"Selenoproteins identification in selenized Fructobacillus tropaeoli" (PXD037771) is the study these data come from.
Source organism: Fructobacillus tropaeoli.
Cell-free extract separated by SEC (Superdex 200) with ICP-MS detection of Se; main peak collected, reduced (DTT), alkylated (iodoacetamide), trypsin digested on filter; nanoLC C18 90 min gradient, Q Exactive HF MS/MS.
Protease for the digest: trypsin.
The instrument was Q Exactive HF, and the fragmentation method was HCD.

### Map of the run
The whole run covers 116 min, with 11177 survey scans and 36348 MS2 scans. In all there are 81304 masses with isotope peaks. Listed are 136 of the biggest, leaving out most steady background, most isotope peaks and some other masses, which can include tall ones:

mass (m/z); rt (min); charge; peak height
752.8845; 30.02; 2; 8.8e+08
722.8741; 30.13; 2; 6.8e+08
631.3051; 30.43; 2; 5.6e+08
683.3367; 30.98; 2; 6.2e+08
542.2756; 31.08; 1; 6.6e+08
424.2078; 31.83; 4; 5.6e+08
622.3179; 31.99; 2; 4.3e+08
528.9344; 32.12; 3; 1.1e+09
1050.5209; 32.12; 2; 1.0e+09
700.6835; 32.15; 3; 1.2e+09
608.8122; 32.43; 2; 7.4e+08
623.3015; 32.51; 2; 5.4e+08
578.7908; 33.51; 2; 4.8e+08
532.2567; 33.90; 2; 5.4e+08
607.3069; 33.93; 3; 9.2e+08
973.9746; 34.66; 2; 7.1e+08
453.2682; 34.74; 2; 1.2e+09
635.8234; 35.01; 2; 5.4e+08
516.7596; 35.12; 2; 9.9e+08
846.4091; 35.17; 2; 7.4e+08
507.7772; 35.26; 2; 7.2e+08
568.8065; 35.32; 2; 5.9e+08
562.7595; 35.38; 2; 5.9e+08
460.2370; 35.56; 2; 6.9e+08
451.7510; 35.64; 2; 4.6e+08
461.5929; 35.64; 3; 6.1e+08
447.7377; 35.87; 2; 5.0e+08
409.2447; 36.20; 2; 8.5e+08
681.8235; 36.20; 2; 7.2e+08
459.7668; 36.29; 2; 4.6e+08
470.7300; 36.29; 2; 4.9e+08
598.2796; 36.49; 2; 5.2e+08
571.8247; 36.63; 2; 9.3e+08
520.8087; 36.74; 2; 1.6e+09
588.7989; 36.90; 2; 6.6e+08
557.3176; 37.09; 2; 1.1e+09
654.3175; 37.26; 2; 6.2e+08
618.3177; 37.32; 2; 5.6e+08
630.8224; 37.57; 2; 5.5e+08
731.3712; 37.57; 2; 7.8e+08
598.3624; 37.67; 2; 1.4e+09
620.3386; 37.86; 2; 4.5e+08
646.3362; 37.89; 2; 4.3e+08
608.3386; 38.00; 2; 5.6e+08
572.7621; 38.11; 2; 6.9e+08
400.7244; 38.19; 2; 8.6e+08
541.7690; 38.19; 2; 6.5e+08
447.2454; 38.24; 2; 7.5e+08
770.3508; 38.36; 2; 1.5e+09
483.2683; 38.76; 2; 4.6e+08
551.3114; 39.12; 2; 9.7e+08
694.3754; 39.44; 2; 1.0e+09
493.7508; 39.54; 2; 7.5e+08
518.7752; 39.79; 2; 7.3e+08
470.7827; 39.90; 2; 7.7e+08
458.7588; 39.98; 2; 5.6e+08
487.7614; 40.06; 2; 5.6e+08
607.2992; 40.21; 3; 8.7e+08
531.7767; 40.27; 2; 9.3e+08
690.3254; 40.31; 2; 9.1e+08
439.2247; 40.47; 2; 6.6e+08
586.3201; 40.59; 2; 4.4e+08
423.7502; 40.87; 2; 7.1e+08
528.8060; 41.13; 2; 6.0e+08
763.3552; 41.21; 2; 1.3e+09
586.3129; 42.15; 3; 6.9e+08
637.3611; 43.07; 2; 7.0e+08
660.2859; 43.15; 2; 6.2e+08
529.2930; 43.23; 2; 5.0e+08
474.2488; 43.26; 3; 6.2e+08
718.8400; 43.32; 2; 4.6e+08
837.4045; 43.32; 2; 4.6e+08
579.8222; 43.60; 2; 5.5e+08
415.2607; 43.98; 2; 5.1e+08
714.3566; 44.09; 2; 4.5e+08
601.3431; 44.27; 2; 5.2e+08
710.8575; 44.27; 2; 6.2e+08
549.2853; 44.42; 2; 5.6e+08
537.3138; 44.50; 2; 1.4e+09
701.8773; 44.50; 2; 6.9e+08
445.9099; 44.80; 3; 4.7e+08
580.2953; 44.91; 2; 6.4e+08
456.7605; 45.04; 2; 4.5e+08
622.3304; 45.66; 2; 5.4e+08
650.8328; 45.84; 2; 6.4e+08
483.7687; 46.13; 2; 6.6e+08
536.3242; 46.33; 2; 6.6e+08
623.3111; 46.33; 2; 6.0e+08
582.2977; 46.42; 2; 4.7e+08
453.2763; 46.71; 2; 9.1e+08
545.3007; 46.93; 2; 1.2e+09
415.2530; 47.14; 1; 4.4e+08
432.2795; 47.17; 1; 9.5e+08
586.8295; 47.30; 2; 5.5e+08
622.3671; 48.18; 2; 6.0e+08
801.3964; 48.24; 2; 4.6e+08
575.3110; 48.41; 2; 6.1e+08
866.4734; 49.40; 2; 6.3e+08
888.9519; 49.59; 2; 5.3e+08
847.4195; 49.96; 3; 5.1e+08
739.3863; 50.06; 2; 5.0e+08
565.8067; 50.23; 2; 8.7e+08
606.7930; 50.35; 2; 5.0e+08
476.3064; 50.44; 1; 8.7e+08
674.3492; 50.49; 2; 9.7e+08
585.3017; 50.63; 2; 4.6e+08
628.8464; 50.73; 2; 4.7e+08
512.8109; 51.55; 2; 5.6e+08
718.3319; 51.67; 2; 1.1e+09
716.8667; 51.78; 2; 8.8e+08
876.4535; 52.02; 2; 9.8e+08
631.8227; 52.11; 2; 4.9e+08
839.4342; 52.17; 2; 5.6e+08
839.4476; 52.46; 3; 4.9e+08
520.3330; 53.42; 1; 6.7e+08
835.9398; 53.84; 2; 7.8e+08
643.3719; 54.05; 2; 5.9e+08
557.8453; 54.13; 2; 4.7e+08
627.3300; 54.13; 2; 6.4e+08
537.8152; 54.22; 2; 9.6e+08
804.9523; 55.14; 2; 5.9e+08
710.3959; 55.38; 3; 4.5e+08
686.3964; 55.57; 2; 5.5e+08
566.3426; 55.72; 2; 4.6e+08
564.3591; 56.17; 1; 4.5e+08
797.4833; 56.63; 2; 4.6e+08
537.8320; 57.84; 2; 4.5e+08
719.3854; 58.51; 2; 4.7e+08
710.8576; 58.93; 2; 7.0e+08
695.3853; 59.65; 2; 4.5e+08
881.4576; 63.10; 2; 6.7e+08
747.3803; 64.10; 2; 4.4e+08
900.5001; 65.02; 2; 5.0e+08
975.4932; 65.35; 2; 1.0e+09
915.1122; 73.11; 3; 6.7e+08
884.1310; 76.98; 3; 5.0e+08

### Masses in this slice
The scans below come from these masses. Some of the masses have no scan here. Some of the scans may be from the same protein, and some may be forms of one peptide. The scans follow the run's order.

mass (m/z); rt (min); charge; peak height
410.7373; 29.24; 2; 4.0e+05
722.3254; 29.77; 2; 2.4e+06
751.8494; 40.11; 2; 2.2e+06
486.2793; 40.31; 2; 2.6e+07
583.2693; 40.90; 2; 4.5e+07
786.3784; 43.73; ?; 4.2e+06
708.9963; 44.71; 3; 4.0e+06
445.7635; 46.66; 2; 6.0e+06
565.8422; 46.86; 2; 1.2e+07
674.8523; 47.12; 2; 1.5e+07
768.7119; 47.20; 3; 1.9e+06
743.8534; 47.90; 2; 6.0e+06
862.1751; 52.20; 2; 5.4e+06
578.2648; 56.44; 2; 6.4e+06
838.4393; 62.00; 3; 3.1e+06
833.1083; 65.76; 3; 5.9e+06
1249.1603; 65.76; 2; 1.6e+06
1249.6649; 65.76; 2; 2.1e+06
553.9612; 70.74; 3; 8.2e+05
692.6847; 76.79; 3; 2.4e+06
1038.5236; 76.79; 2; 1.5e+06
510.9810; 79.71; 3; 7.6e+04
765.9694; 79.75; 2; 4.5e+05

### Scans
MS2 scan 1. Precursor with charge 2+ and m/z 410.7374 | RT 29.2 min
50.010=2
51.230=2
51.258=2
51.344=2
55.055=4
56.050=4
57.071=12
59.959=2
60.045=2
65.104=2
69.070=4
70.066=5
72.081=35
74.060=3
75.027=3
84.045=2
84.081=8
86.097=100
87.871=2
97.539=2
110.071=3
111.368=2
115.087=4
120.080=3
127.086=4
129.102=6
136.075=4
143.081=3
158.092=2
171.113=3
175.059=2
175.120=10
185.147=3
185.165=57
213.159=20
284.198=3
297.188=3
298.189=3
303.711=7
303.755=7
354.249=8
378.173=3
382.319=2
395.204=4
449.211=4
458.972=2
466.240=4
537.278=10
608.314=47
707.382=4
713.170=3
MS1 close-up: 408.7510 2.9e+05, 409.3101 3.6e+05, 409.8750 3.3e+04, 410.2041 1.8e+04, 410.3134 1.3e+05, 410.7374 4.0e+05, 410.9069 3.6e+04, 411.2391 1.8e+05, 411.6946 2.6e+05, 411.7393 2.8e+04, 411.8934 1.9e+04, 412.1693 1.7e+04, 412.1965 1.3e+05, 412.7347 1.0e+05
Labelled peaks:
175.120 y1 +R
395.204 y3 +GY
466.240 y4 +A
537.278 y5 +A
608.314 y6 +A
707.382 y7 +V
213.159 b2 +IV
284.198 b3 +A
158.092 y1-NH3
378.173 y3-NH3
449.211 y4-NH3
185.165 a2
115.087 internal-AA-CO
143.081 internal-AA
171.113 internal-VA
72.081 imm(V)
86.097 imm(L/I)
136.075 imm(Y)
Proposed peptides:
1. IVAAAGYR (very high)

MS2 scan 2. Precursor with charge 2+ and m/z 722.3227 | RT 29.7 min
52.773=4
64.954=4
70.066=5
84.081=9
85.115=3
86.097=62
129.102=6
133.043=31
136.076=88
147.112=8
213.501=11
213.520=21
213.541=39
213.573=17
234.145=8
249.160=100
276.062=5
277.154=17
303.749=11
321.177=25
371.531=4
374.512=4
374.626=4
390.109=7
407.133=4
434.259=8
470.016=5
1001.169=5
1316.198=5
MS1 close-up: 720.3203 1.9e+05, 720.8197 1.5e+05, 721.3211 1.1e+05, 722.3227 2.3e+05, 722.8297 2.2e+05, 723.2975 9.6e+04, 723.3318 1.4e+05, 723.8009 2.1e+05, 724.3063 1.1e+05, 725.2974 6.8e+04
Labelled peaks: no ion series assigned
Proposed peptides: unassigned

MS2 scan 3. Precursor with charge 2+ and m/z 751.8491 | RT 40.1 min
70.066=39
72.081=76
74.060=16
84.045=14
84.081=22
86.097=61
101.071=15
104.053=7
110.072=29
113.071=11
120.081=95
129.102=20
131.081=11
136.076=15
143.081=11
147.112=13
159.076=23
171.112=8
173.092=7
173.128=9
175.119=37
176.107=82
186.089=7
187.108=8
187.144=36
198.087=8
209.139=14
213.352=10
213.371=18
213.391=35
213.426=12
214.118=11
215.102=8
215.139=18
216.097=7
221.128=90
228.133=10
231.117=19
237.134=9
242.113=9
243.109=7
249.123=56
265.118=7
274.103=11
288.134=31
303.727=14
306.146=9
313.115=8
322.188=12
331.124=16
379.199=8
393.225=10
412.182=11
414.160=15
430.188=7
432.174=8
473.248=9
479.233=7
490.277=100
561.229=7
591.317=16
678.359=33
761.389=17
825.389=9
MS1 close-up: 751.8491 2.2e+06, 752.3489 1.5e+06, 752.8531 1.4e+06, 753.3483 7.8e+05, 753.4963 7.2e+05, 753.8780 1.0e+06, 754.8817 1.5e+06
Labelled peaks:
175.119 y1 +R
322.188 y2 +F
393.225 y3 +A
490.277 y4 +P
591.317 y5 +T
678.359 y6 +S
825.389 y7 +M(+15.99)
249.123 b2 +FT
306.146 b3 +G
473.248 y4-NH3
761.389 y7-CH4SO
231.117 b2-H2O
288.134 b3-H2O
561.229 b6-H2O
221.128 a2
131.081 internal-TG-CO
159.076 internal-TG
187.108 internal-DV-CO
198.087 internal-GTG-H2O
215.102 internal-DV
216.097 internal-GTG
274.103 internal-TGD
331.124 internal-GTGD
70.066 imm(P)
72.081 imm(V)
74.060 imm(T)
104.053 imm(M)
120.081 imm(F)
Proposed peptides:
1. FTGTGDVM(+15.99)STPAFR (very high)

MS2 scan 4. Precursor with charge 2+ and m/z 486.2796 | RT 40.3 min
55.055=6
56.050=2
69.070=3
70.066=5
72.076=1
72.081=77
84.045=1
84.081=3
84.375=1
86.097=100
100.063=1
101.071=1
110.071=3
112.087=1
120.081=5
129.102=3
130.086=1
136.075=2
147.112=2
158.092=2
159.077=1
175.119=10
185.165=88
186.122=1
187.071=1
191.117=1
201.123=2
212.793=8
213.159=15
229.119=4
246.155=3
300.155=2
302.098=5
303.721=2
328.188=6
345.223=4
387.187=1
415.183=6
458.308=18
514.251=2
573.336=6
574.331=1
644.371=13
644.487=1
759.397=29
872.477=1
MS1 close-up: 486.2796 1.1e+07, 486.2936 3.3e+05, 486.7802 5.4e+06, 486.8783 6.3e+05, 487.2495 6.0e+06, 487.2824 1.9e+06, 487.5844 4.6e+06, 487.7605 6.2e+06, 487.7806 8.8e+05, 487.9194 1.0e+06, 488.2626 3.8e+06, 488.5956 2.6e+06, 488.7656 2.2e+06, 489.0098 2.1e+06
Labelled peaks:
175.119 y1 +R
246.155 y2 +A
345.223 y3 +V
458.308 y4 +L
573.336 y5 +D
644.371 y6 +A
759.397 y7 +D
872.477 y8 +I
213.159 b2 +VI
328.188 b3 +D
514.251 b5 +AD
158.092 y1-NH3
185.165 a2
159.077 internal-DA-CO
187.071 internal-DA
201.123 internal-ID-CO
229.119 internal-ID
300.155 internal-IDA
302.098 internal-DAD
415.183 internal-IDAD
72.081 imm(V)
86.097 imm(L/I)
112.087 imm(R-NH3)
Proposed peptides:
1. VIDADLVAR (very high)

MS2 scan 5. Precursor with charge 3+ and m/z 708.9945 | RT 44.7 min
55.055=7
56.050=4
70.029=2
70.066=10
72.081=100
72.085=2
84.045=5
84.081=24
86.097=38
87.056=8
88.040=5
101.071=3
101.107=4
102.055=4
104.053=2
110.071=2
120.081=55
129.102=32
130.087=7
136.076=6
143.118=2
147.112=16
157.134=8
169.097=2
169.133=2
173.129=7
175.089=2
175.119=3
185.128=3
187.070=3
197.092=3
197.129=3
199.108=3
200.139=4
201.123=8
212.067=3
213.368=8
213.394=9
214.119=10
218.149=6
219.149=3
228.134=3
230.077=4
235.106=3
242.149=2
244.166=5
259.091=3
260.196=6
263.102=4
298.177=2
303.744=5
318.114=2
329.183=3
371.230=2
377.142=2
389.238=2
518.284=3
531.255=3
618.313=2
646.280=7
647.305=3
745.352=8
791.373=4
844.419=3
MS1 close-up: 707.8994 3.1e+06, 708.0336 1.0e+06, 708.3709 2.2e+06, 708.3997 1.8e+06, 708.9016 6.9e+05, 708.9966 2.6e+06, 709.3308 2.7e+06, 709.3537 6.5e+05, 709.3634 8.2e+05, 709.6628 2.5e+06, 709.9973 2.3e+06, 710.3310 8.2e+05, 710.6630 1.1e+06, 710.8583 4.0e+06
Labelled peaks:
147.112 y1 +K
260.196 y2 +L
389.238 y3 +E
518.284 y4 +E
791.373 y7 +GSE
200.139 b2 +KA
329.183 b3 +E
531.255 b5 +MA
646.280 b6 +D
745.352 b7 +V
844.419 b8 +V
129.102 y1-H2O
130.087 y1-NH3
371.230 y3-H2O
101.107 a1
187.070 internal-AD
230.077 internal-DN
235.106 internal-FD-CO
259.091 internal-EE
263.102 internal-FD
318.114 internal-MAD
377.142 internal-FDN
72.081 imm(V)
84.045 imm(E-H2O)
84.081 imm(K-NH3)
86.097 imm(L/I)
87.056 imm(N)
88.040 imm(D)
102.055 imm(E)
104.053 imm(M)
120.081 imm(F)
Proposed peptides:
1. KAEMADVVFDNNGSEEELK (very high)

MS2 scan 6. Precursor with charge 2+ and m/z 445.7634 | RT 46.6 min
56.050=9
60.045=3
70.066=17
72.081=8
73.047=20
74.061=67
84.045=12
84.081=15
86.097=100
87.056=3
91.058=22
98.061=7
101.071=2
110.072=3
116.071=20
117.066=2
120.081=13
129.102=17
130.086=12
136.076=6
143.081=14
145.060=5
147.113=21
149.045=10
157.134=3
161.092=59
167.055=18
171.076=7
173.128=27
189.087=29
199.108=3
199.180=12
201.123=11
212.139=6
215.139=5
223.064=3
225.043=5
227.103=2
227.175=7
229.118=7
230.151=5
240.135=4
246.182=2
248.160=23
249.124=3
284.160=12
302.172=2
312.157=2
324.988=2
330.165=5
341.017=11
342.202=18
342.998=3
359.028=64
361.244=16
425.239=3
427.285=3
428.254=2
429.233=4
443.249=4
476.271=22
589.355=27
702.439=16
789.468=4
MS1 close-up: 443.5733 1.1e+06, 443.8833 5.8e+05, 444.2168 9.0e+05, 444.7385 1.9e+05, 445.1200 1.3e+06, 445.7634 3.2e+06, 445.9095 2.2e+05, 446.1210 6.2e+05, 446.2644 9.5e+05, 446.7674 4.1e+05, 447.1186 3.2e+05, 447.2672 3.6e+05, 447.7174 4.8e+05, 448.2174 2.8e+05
Labelled peaks:
147.113 y1 +K
248.160 y2 +T
361.244 y3 +L
476.271 y4 +D
589.355 y5 +I
702.439 y6 +L
789.468 y7 +S
189.087 b2 +TS
302.172 b3 +L
129.102 y1-H2O
130.086 y1-NH3
230.151 y2-H2O
171.076 b2-H2O
284.160 b3-H2O
74.061 a1
161.092 a2
173.128 internal-SL-CO
199.180 internal-LI-CO
201.123 internal-SL
215.139 internal-LT
227.175 internal-LI
229.118 internal-ID
312.157 internal-DLT-H2O
330.165 internal-DLT
342.202 internal-LID
429.233 internal-SLID
443.249 internal-IDLT
60.045 imm(S)
84.081 imm(K-NH3)
86.097 imm(L/I)
Proposed peptides:
1. TSLIDLTK (moderate)
2. TSILDITK (very low)
The I/L forms fit the peaks equally well.

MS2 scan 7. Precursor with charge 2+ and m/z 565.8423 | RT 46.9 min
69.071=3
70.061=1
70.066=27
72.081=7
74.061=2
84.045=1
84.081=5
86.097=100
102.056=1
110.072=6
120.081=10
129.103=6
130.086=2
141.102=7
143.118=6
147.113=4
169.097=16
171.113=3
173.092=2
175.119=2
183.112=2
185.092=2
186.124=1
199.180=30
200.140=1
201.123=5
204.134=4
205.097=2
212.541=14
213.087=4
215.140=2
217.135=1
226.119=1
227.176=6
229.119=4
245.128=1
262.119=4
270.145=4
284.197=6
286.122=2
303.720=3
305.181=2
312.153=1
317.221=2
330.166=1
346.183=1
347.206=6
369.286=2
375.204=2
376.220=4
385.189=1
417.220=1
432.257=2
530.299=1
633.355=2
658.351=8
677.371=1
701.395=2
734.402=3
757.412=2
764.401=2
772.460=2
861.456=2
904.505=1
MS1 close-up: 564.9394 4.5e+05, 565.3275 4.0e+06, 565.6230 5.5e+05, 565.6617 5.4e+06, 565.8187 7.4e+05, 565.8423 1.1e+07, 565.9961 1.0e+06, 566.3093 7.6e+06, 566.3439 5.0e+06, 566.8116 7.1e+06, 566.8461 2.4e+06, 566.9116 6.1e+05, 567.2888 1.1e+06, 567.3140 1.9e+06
Labelled peaks:
147.113 y1 +K
204.134 y2 +G
305.181 y3 +T
376.220 y4 +A
633.355 y7 +GSI
734.402 y8 +T
904.505 y10 +GL
227.176 b2 +II
284.197 b3 +G
129.103 y1-H2O
130.086 y1-NH3
186.124 y2-H2O
199.180 a2
143.118 internal-IG-CO
171.113 internal-IG
173.092 internal-AT
183.112 internal-SI-H2O
201.123 internal-SI
215.140 internal-LT
74.061 imm(T)
84.081 imm(K-NH3)
86.097 imm(L/I)
Proposed peptides:
1. IIGLTGSIATGK (very high)

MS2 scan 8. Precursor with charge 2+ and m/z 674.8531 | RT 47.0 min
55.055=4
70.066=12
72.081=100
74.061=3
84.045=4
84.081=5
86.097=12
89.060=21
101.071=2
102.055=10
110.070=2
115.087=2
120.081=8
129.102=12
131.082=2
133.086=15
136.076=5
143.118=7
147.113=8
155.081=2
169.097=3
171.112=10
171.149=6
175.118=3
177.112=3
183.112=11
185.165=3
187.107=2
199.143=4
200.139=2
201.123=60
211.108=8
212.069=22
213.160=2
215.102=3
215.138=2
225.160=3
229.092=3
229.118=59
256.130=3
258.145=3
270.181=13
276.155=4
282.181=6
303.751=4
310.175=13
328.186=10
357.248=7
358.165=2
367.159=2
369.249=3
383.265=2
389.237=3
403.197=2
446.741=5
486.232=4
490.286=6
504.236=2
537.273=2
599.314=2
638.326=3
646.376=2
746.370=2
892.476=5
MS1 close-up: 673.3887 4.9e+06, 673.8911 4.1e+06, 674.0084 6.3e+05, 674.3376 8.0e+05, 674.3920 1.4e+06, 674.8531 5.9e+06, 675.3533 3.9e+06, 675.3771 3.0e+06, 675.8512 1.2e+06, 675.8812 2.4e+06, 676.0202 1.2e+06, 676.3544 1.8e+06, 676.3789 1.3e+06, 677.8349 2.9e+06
Labelled peaks:
147.113 y1 +K
276.155 y2 +E
389.237 y3 +L
490.286 y4 +T
892.476 y8
446.741 y8^2+
229.118 b2 +EV
328.186 b3 +V
129.102 y1-H2O
258.145 y2-H2O
211.108 b2-H2O
310.175 b3-H2O
102.055 a1
201.123 a2
155.081 internal-PG
171.149 internal-VV-CO
199.143 internal-VV
215.138 internal-TL
256.130 internal-PGT
403.197 internal-PGTF
70.066 imm(P)
72.081 imm(V)
74.061 imm(T)
84.045 imm(E-H2O)
84.081 imm(K-NH3)
86.097 imm(L/I)
120.081 imm(F)
Proposed peptides:
1. EVVEPGTFTLEK (very high)
Another precursor seems to contribute: AVVVLTETGYAAR (2+), giving b2 171.112, y1 175.118, b3 270.181, b4 369.249, y5 537.273, y6 638.326

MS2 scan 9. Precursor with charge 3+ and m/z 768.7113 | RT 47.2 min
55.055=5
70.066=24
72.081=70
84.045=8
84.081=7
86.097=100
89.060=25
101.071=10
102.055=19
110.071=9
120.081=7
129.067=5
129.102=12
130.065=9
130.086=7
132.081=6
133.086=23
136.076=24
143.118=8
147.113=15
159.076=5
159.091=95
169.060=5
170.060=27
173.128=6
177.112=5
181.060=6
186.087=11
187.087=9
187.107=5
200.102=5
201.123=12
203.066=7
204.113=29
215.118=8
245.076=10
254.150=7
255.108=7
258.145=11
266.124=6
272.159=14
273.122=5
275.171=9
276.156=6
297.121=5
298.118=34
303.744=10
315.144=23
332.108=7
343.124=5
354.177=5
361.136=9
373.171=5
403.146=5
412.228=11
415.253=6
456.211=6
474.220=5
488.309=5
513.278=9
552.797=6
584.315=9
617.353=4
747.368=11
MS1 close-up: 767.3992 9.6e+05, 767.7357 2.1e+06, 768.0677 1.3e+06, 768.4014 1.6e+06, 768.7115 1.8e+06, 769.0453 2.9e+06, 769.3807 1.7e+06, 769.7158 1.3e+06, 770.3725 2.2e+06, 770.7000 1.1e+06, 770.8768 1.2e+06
Labelled peaks:
147.113 y1 +K
275.171 y2 +Q
412.228 y3 +H
513.278 y4 +T
584.315 y5 +A
315.144 b2 +WQ
129.102 y1-H2O
130.086 y1-NH3
258.145 y2-NH3
298.118 b2-NH3
159.076 internal-AS
173.128 internal-SL-CO
186.087 internal-QG
187.107 internal-SV
201.123 internal-SL
203.066 internal-SD
245.076 internal-DE
254.150 internal-SLA-H2O
255.108 internal-GQS-H2O
266.124 internal-HQ
272.159 internal-SLA
273.122 internal-GQS
332.108 internal-SDE
403.146 internal-ASDE
72.081 imm(V)
84.045 imm(E-H2O)
84.081 imm(K-NH3)
86.097 imm(L/I)
101.071 imm(Q)
102.055 imm(E)
110.071 imm(H)
136.076 imm(Y)
159.091 imm(W)
Proposed peptides:
1. WQGQSVSLASDEVGIYATHQK (high)

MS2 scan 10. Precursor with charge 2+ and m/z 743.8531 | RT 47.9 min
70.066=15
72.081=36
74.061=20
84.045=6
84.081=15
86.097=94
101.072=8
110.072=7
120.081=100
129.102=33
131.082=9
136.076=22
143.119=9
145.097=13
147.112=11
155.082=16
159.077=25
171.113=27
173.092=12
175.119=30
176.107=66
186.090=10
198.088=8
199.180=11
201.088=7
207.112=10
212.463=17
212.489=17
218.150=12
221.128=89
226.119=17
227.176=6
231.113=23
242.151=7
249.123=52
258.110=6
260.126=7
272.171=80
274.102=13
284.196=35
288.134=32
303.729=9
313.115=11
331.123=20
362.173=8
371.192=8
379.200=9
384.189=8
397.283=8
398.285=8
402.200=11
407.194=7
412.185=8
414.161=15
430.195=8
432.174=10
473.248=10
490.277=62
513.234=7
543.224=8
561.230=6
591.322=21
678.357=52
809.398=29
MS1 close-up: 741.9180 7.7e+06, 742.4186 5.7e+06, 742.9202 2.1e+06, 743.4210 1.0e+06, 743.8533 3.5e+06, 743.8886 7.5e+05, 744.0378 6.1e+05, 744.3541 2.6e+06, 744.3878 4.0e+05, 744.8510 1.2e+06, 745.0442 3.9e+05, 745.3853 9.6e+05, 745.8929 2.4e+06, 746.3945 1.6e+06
Relative to scan 3, this peptide measures about 15.99 Da lighter. The peaks in common include that scan's b2, y1, y4, y5 and y6. Moved by the same mass: that scan's y7 to 809.398.
Labelled peaks:
175.119 y1 +R
490.277 y4 +PAF
591.322 y5 +T
678.357 y6 +S
809.398 y7 +M
249.123 b2 +FT
407.194 b4 +GT
473.248 y4-NH3
231.113 b2-H2O
288.134 b3-H2O
561.230 b6-H2O
221.128 a2
379.200 a4
131.082 internal-TG-CO
159.077 internal-TG
260.126 internal-TGT
274.102 internal-TGD
331.123 internal-GTGD
70.066 imm(P)
72.081 imm(V)
74.061 imm(T)
120.081 imm(F)
Proposed peptides:
1. FTGTGDVMSTPAFR (very high)

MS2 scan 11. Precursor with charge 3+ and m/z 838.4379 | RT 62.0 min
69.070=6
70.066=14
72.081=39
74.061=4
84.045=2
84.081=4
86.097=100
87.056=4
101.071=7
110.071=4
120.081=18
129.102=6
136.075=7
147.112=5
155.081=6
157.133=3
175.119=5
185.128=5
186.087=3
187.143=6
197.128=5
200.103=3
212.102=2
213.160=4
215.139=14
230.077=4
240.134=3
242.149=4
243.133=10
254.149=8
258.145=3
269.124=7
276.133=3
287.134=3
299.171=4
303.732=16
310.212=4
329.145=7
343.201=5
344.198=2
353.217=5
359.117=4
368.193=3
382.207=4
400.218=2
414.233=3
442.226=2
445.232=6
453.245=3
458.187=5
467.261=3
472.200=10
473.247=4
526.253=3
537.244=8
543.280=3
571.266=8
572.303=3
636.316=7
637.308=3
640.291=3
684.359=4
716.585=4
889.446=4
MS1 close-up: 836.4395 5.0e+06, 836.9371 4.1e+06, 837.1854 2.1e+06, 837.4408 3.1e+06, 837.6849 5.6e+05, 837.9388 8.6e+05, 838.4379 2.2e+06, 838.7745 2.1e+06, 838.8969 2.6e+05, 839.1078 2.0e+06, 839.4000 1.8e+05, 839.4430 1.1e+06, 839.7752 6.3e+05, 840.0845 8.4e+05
Labelled peaks:
175.119 y1 +R
537.244 y5
269.124 y5^2+
636.316 y6 +V
368.193 y7^2+ +V
889.446 y9 +PG
445.232 y9^2+
243.133 b2 +IE
472.200 b4 +ND
571.266 b5 +V
684.359 b6 +I
473.247 y5-CH4SO
215.139 a2
155.081 internal-PG
157.133 internal-IA-CO
185.128 internal-IA
186.087 internal-AN
212.102 internal-NP
213.160 internal-VI
230.077 internal-ND
240.134 internal-ASV-H2O
254.149 internal-PGV
258.145 internal-ASV
287.134 internal-GGAT
299.171 internal-IAN
329.145 internal-NDV
353.217 internal-PGVV
359.117 internal-END
400.218 internal-TIAN
442.226 internal-NDVI
458.187 internal-ENDV
70.066 imm(P)
72.081 imm(V)
74.061 imm(T)
84.045 imm(E-H2O)
86.097 imm(L/I)
87.056 imm(N)
Proposed peptides:
1. IENDVIASVVGGATIANPGVVGM(+15.99)ASR (high)

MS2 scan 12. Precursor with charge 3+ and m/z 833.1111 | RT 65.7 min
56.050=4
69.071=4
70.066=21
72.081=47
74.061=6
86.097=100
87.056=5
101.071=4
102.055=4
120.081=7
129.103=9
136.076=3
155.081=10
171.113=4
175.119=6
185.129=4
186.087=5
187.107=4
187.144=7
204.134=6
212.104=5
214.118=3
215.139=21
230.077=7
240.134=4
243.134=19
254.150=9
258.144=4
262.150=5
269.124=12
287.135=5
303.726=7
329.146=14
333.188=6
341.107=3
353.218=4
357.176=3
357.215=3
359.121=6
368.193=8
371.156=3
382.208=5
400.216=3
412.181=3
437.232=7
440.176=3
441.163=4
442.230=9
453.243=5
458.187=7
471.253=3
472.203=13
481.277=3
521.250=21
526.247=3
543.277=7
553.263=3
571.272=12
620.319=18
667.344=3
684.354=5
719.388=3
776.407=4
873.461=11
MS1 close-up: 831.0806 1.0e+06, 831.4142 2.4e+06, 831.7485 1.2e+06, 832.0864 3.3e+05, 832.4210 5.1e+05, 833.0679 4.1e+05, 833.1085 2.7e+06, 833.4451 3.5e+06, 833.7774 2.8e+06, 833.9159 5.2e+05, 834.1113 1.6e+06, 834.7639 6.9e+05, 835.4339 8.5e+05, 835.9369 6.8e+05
Relative to scan 11, the neutral mass is about 15.98 Da lighter. The peaks in common include scan 11's b2, b4, b5, b6 and y1. Moved by the same mass, divided by the ion's charge: that scan's y9 to 873.461, y9^2+ to 437.232.
Labelled peaks:
175.119 y1 +R
262.150 y2 +S
333.188 y3 +A
521.250 y5 +GM
620.319 y6 +V
719.388 y7 +V
776.407 y8 +G
873.461 y9 +P
437.232 y9^2+
243.134 b2 +IE
357.176 b3 +N
472.203 b4 +D
571.272 b5 +V
684.354 b6 +I
553.263 b5-H2O
215.139 a2
543.277 a5
155.081 internal-PG
185.129 internal-IA
186.087 internal-AN
187.107 internal-SV
212.104 internal-NP
214.118 internal-VGG
230.077 internal-ND
240.134 internal-ASV-H2O
254.150 internal-PGV
258.144 internal-ASV
269.124 internal-NPG
287.135 internal-GGAT
329.146 internal-NDV
341.107 internal-END-H2O
353.218 internal-PGVV
357.215 internal-ASVV
359.121 internal-END
368.193 internal-NPGV
400.216 internal-TIAN
442.230 internal-NDVI
458.187 internal-ENDV
70.066 imm(P)
72.081 imm(V)
74.061 imm(T)
86.097 imm(L/I)
87.056 imm(N)
102.055 imm(E)
Proposed peptides:
1. IENDVIASVVGGATIANPGVVGMASR (very high)

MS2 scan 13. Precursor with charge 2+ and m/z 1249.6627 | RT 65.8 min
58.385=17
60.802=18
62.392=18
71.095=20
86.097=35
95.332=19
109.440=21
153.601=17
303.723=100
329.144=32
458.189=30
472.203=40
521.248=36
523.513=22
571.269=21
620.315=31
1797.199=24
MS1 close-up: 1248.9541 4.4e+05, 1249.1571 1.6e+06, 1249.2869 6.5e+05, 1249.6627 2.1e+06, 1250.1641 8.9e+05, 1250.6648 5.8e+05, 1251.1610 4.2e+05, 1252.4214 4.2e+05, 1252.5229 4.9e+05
Labelled peaks:
521.248 y5
620.315 y6 +V
472.203 b4
571.269 b5 +V
329.144 internal-NDV
458.189 internal-ENDV
86.097 imm(L/I)
Proposed peptides:
1. IENDVIASVVGGATIANPGVVGMASR via the M+1 peak (low)

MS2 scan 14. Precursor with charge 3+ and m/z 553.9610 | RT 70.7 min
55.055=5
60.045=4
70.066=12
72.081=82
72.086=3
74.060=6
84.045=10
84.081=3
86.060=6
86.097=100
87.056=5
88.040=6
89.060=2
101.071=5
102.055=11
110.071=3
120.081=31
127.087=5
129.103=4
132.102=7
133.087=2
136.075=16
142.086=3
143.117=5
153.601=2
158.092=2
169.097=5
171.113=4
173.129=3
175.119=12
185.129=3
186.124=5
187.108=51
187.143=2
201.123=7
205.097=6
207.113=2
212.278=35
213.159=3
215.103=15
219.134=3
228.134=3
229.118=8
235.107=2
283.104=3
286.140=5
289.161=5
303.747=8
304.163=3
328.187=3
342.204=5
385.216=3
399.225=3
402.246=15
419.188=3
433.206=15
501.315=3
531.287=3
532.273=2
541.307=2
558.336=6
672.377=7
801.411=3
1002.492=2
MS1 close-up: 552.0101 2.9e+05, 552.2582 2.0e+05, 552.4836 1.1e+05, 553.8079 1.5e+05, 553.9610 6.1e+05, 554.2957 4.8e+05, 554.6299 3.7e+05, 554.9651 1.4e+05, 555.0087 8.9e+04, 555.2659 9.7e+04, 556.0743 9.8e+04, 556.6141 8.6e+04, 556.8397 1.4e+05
Labelled peaks:
175.119 y1 +R
289.161 y2 +N
402.246 y3 +L
501.315 y4 +V
558.336 y5 +G
672.377 y6 +N
801.411 y7 +E
215.103 b2 +DV
419.188 b4 +FG
532.273 b5 +L
158.092 y1-NH3
385.216 y3-NH3
541.307 y5-NH3
88.040 a1
187.108 a2
143.117 internal-GL-CO
171.113 internal-GL
201.123 internal-LD-CO
205.097 internal-FG
213.159 internal-IV
228.134 internal-LN
229.118 internal-LD
286.140 internal-GLD
304.163 internal-VFG
328.187 internal-DIV
342.204 internal-LDI
399.225 internal-GLDI
433.206 internal-FGLD
72.081 imm(V)
84.045 imm(E-H2O)
86.097 imm(L/I)
87.056 imm(N)
102.055 imm(E)
120.081 imm(F)
Proposed peptides:
1. DVFGLDIVENGVLNR (very high)

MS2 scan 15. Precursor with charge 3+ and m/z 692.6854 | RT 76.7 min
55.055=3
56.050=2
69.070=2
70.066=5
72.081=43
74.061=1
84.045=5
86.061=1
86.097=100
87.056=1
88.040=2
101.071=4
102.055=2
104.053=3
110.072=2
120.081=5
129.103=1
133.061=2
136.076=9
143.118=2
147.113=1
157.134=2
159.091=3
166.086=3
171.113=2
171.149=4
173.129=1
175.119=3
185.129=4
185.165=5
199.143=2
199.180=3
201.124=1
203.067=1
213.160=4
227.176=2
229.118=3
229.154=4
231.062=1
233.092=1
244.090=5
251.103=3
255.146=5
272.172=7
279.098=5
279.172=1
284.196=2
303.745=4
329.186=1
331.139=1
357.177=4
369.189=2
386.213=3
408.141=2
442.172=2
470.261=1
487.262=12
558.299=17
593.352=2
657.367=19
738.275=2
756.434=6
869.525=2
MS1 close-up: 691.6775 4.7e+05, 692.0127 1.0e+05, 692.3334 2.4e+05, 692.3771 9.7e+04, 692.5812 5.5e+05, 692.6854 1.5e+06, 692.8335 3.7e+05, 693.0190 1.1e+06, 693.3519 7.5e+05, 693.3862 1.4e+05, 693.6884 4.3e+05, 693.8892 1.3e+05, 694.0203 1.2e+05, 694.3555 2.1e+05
Labelled peaks:
175.119 y1 +R
272.172 y2 +P
386.213 y3 +N
487.262 y4 +T
558.299 y5 +A
657.367 y6 +V
329.186 y6^2+
756.434 y7 +V
869.525 y8 +L
279.098 b2 +YD
408.141 b3 +E
738.275 b6 +SGW
255.146 y2-NH3
369.189 y3-NH3
251.103 a2
143.118 internal-VA-CO
171.113 internal-VA
171.149 internal-VV-CO
185.165 internal-LV-CO
199.143 internal-VV
199.180 internal-IL-CO
201.124 internal-LD-CO
213.160 internal-LV
227.176 internal-IL
229.118 internal-LD
331.139 internal-SGW
357.177 internal-LDQ
470.261 internal-LDQI
70.066 imm(P)
72.081 imm(V)
74.061 imm(T)
84.045 imm(E-H2O)
86.097 imm(L/I)
87.056 imm(N)
88.040 imm(D)
101.071 imm(Q)
102.055 imm(E)
136.076 imm(Y)
159.091 imm(W)
Proposed peptides:
1. YDESGWLDQILVVATNPR (very high)

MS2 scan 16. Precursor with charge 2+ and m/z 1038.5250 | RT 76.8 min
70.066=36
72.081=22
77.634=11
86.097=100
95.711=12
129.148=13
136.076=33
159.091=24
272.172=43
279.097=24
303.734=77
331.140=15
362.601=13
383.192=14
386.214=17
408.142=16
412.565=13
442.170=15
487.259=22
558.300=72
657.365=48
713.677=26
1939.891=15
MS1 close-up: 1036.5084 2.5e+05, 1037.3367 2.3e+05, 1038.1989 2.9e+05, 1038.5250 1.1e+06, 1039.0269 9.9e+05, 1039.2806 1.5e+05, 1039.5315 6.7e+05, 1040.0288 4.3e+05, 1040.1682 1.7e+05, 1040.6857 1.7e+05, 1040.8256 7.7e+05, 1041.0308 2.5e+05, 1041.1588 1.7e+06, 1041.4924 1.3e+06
The same neutral mass as scan 15, in a different charge state and at about the same time. The peaks in common include that scan's b2, b3, y2, y3, y4, y5 and y6.
Labelled peaks:
272.172 y2 +PR
386.214 y3 +N
487.259 y4 +T
558.300 y5 +A
657.365 y6 +V
279.097 b2 +YD
408.142 b3 +E
331.140 internal-SGW
70.066 imm(P)
72.081 imm(V)
86.097 imm(L/I)
136.076 imm(Y)
159.091 imm(W)
Proposed peptides:
1. YDESGWLDQILVVATNPR (high)

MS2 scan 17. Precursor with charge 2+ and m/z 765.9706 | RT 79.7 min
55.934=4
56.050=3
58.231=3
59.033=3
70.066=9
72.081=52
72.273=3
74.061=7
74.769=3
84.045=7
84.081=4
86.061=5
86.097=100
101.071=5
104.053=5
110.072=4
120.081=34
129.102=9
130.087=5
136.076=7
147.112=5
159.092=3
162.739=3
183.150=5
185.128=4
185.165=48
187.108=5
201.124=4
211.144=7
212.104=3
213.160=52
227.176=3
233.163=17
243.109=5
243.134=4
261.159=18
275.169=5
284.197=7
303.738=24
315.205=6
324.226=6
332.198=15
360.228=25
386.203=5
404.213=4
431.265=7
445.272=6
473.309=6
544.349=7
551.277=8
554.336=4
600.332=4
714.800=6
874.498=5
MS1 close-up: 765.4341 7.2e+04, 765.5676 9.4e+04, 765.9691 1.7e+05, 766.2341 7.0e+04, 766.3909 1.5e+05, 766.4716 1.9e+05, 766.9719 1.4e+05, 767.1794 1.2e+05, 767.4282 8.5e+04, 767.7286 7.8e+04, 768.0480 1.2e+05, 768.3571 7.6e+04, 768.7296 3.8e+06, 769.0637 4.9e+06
Labelled peaks:
147.112 y1 +K
275.169 y2 +Q
404.213 y3 +E
551.277 y4 +F
874.498 y7 +PLL
213.160 b2 +VI
360.228 b3 +F
473.309 b4 +I
544.349 b5 +A
129.102 y1-H2O
130.087 y1-NH3
386.203 y3-H2O
185.165 a2
183.150 internal-IP-CO
185.128 internal-IA
211.144 internal-IP
227.176 internal-LL
233.163 internal-IF-CO
261.159 internal-IF
324.226 internal-IPL
332.198 internal-FIA
70.066 imm(P)
72.081 imm(V)
84.045 imm(E-H2O)
84.081 imm(K-NH3)
86.097 imm(L/I)
101.071 imm(Q)
120.081 imm(F)
Proposed peptides:
1. VIFIAIPLLFEQK (very high)

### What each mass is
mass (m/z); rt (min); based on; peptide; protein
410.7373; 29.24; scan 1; IVAAAGYR; coaE
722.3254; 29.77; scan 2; unknown; -
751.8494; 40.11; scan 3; FTGTGDVM(+15.99)STPAFR; Permease component (SalY) (A0ABM9MY30)
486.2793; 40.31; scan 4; VIDADLVAR; coaE
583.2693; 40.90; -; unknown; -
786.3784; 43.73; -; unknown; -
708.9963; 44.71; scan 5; KAEMADVVFDNNGSEEELK; coaE
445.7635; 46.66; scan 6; TSLIDLTK (I or L uncertain); Permease component (SalY) (A0ABM9MY30)
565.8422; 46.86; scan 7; IIGLTGSIATGK; coaE
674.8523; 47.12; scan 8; EVVEPGTFTLEK; coaE
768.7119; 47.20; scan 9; WQGQSVSLASDEVGIYATHQK; Permease component (SalY) (A0ABM9MY30)
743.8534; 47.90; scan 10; FTGTGDVMSTPAFR; Permease component (SalY) (A0ABM9MY30)
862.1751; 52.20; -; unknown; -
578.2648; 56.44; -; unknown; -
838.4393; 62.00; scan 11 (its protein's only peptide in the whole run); IENDVIASVVGGATIANPGVVGM(+15.99)ASR; General stress protein (A0A3F3H0U3) (rests on one peptide)
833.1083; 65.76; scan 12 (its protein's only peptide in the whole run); IENDVIASVVGGATIANPGVVGMASR; General stress protein (A0A3F3H0U3) (rests on one peptide)
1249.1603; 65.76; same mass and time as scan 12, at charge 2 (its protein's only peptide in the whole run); IENDVIASVVGGATIANPGVVGMASR; General stress protein (A0A3F3H0U3) (rests on one peptide)
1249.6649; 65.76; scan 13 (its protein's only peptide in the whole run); IENDVIASVVGGATIANPGVVGMASR via the M+1 peak (uncertain); General stress protein (A0A3F3H0U3), if the peptide is right (rests on one peptide)
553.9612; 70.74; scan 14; DVFGLDIVENGVLNR; coaE
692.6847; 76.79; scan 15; YDESGWLDQILVVATNPR; coaE
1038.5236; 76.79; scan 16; YDESGWLDQILVVATNPR; coaE
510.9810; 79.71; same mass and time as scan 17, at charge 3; VIFIAIPLLFEQK; coaE
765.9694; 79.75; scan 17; VIFIAIPLLFEQK; coaE

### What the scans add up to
- Scans 1, 4, 5, 7, 8, 14, 15, 16 and 17: 8 peptides of Dephospho-CoA kinase (coaE, A0ABM9MZ83). These scans cover residues 3-14, 20-48, 51-65, 108-138 and 168-186 of its 200 residues.
- Scans 3, 6, 9 and 10: 3 peptides of Permease component (SalY) (R53137_KAKDMLNK_01160, A0ABM9MY30). These scans cover residues 177-184, 370-383 and 393-413 of its 660 residues.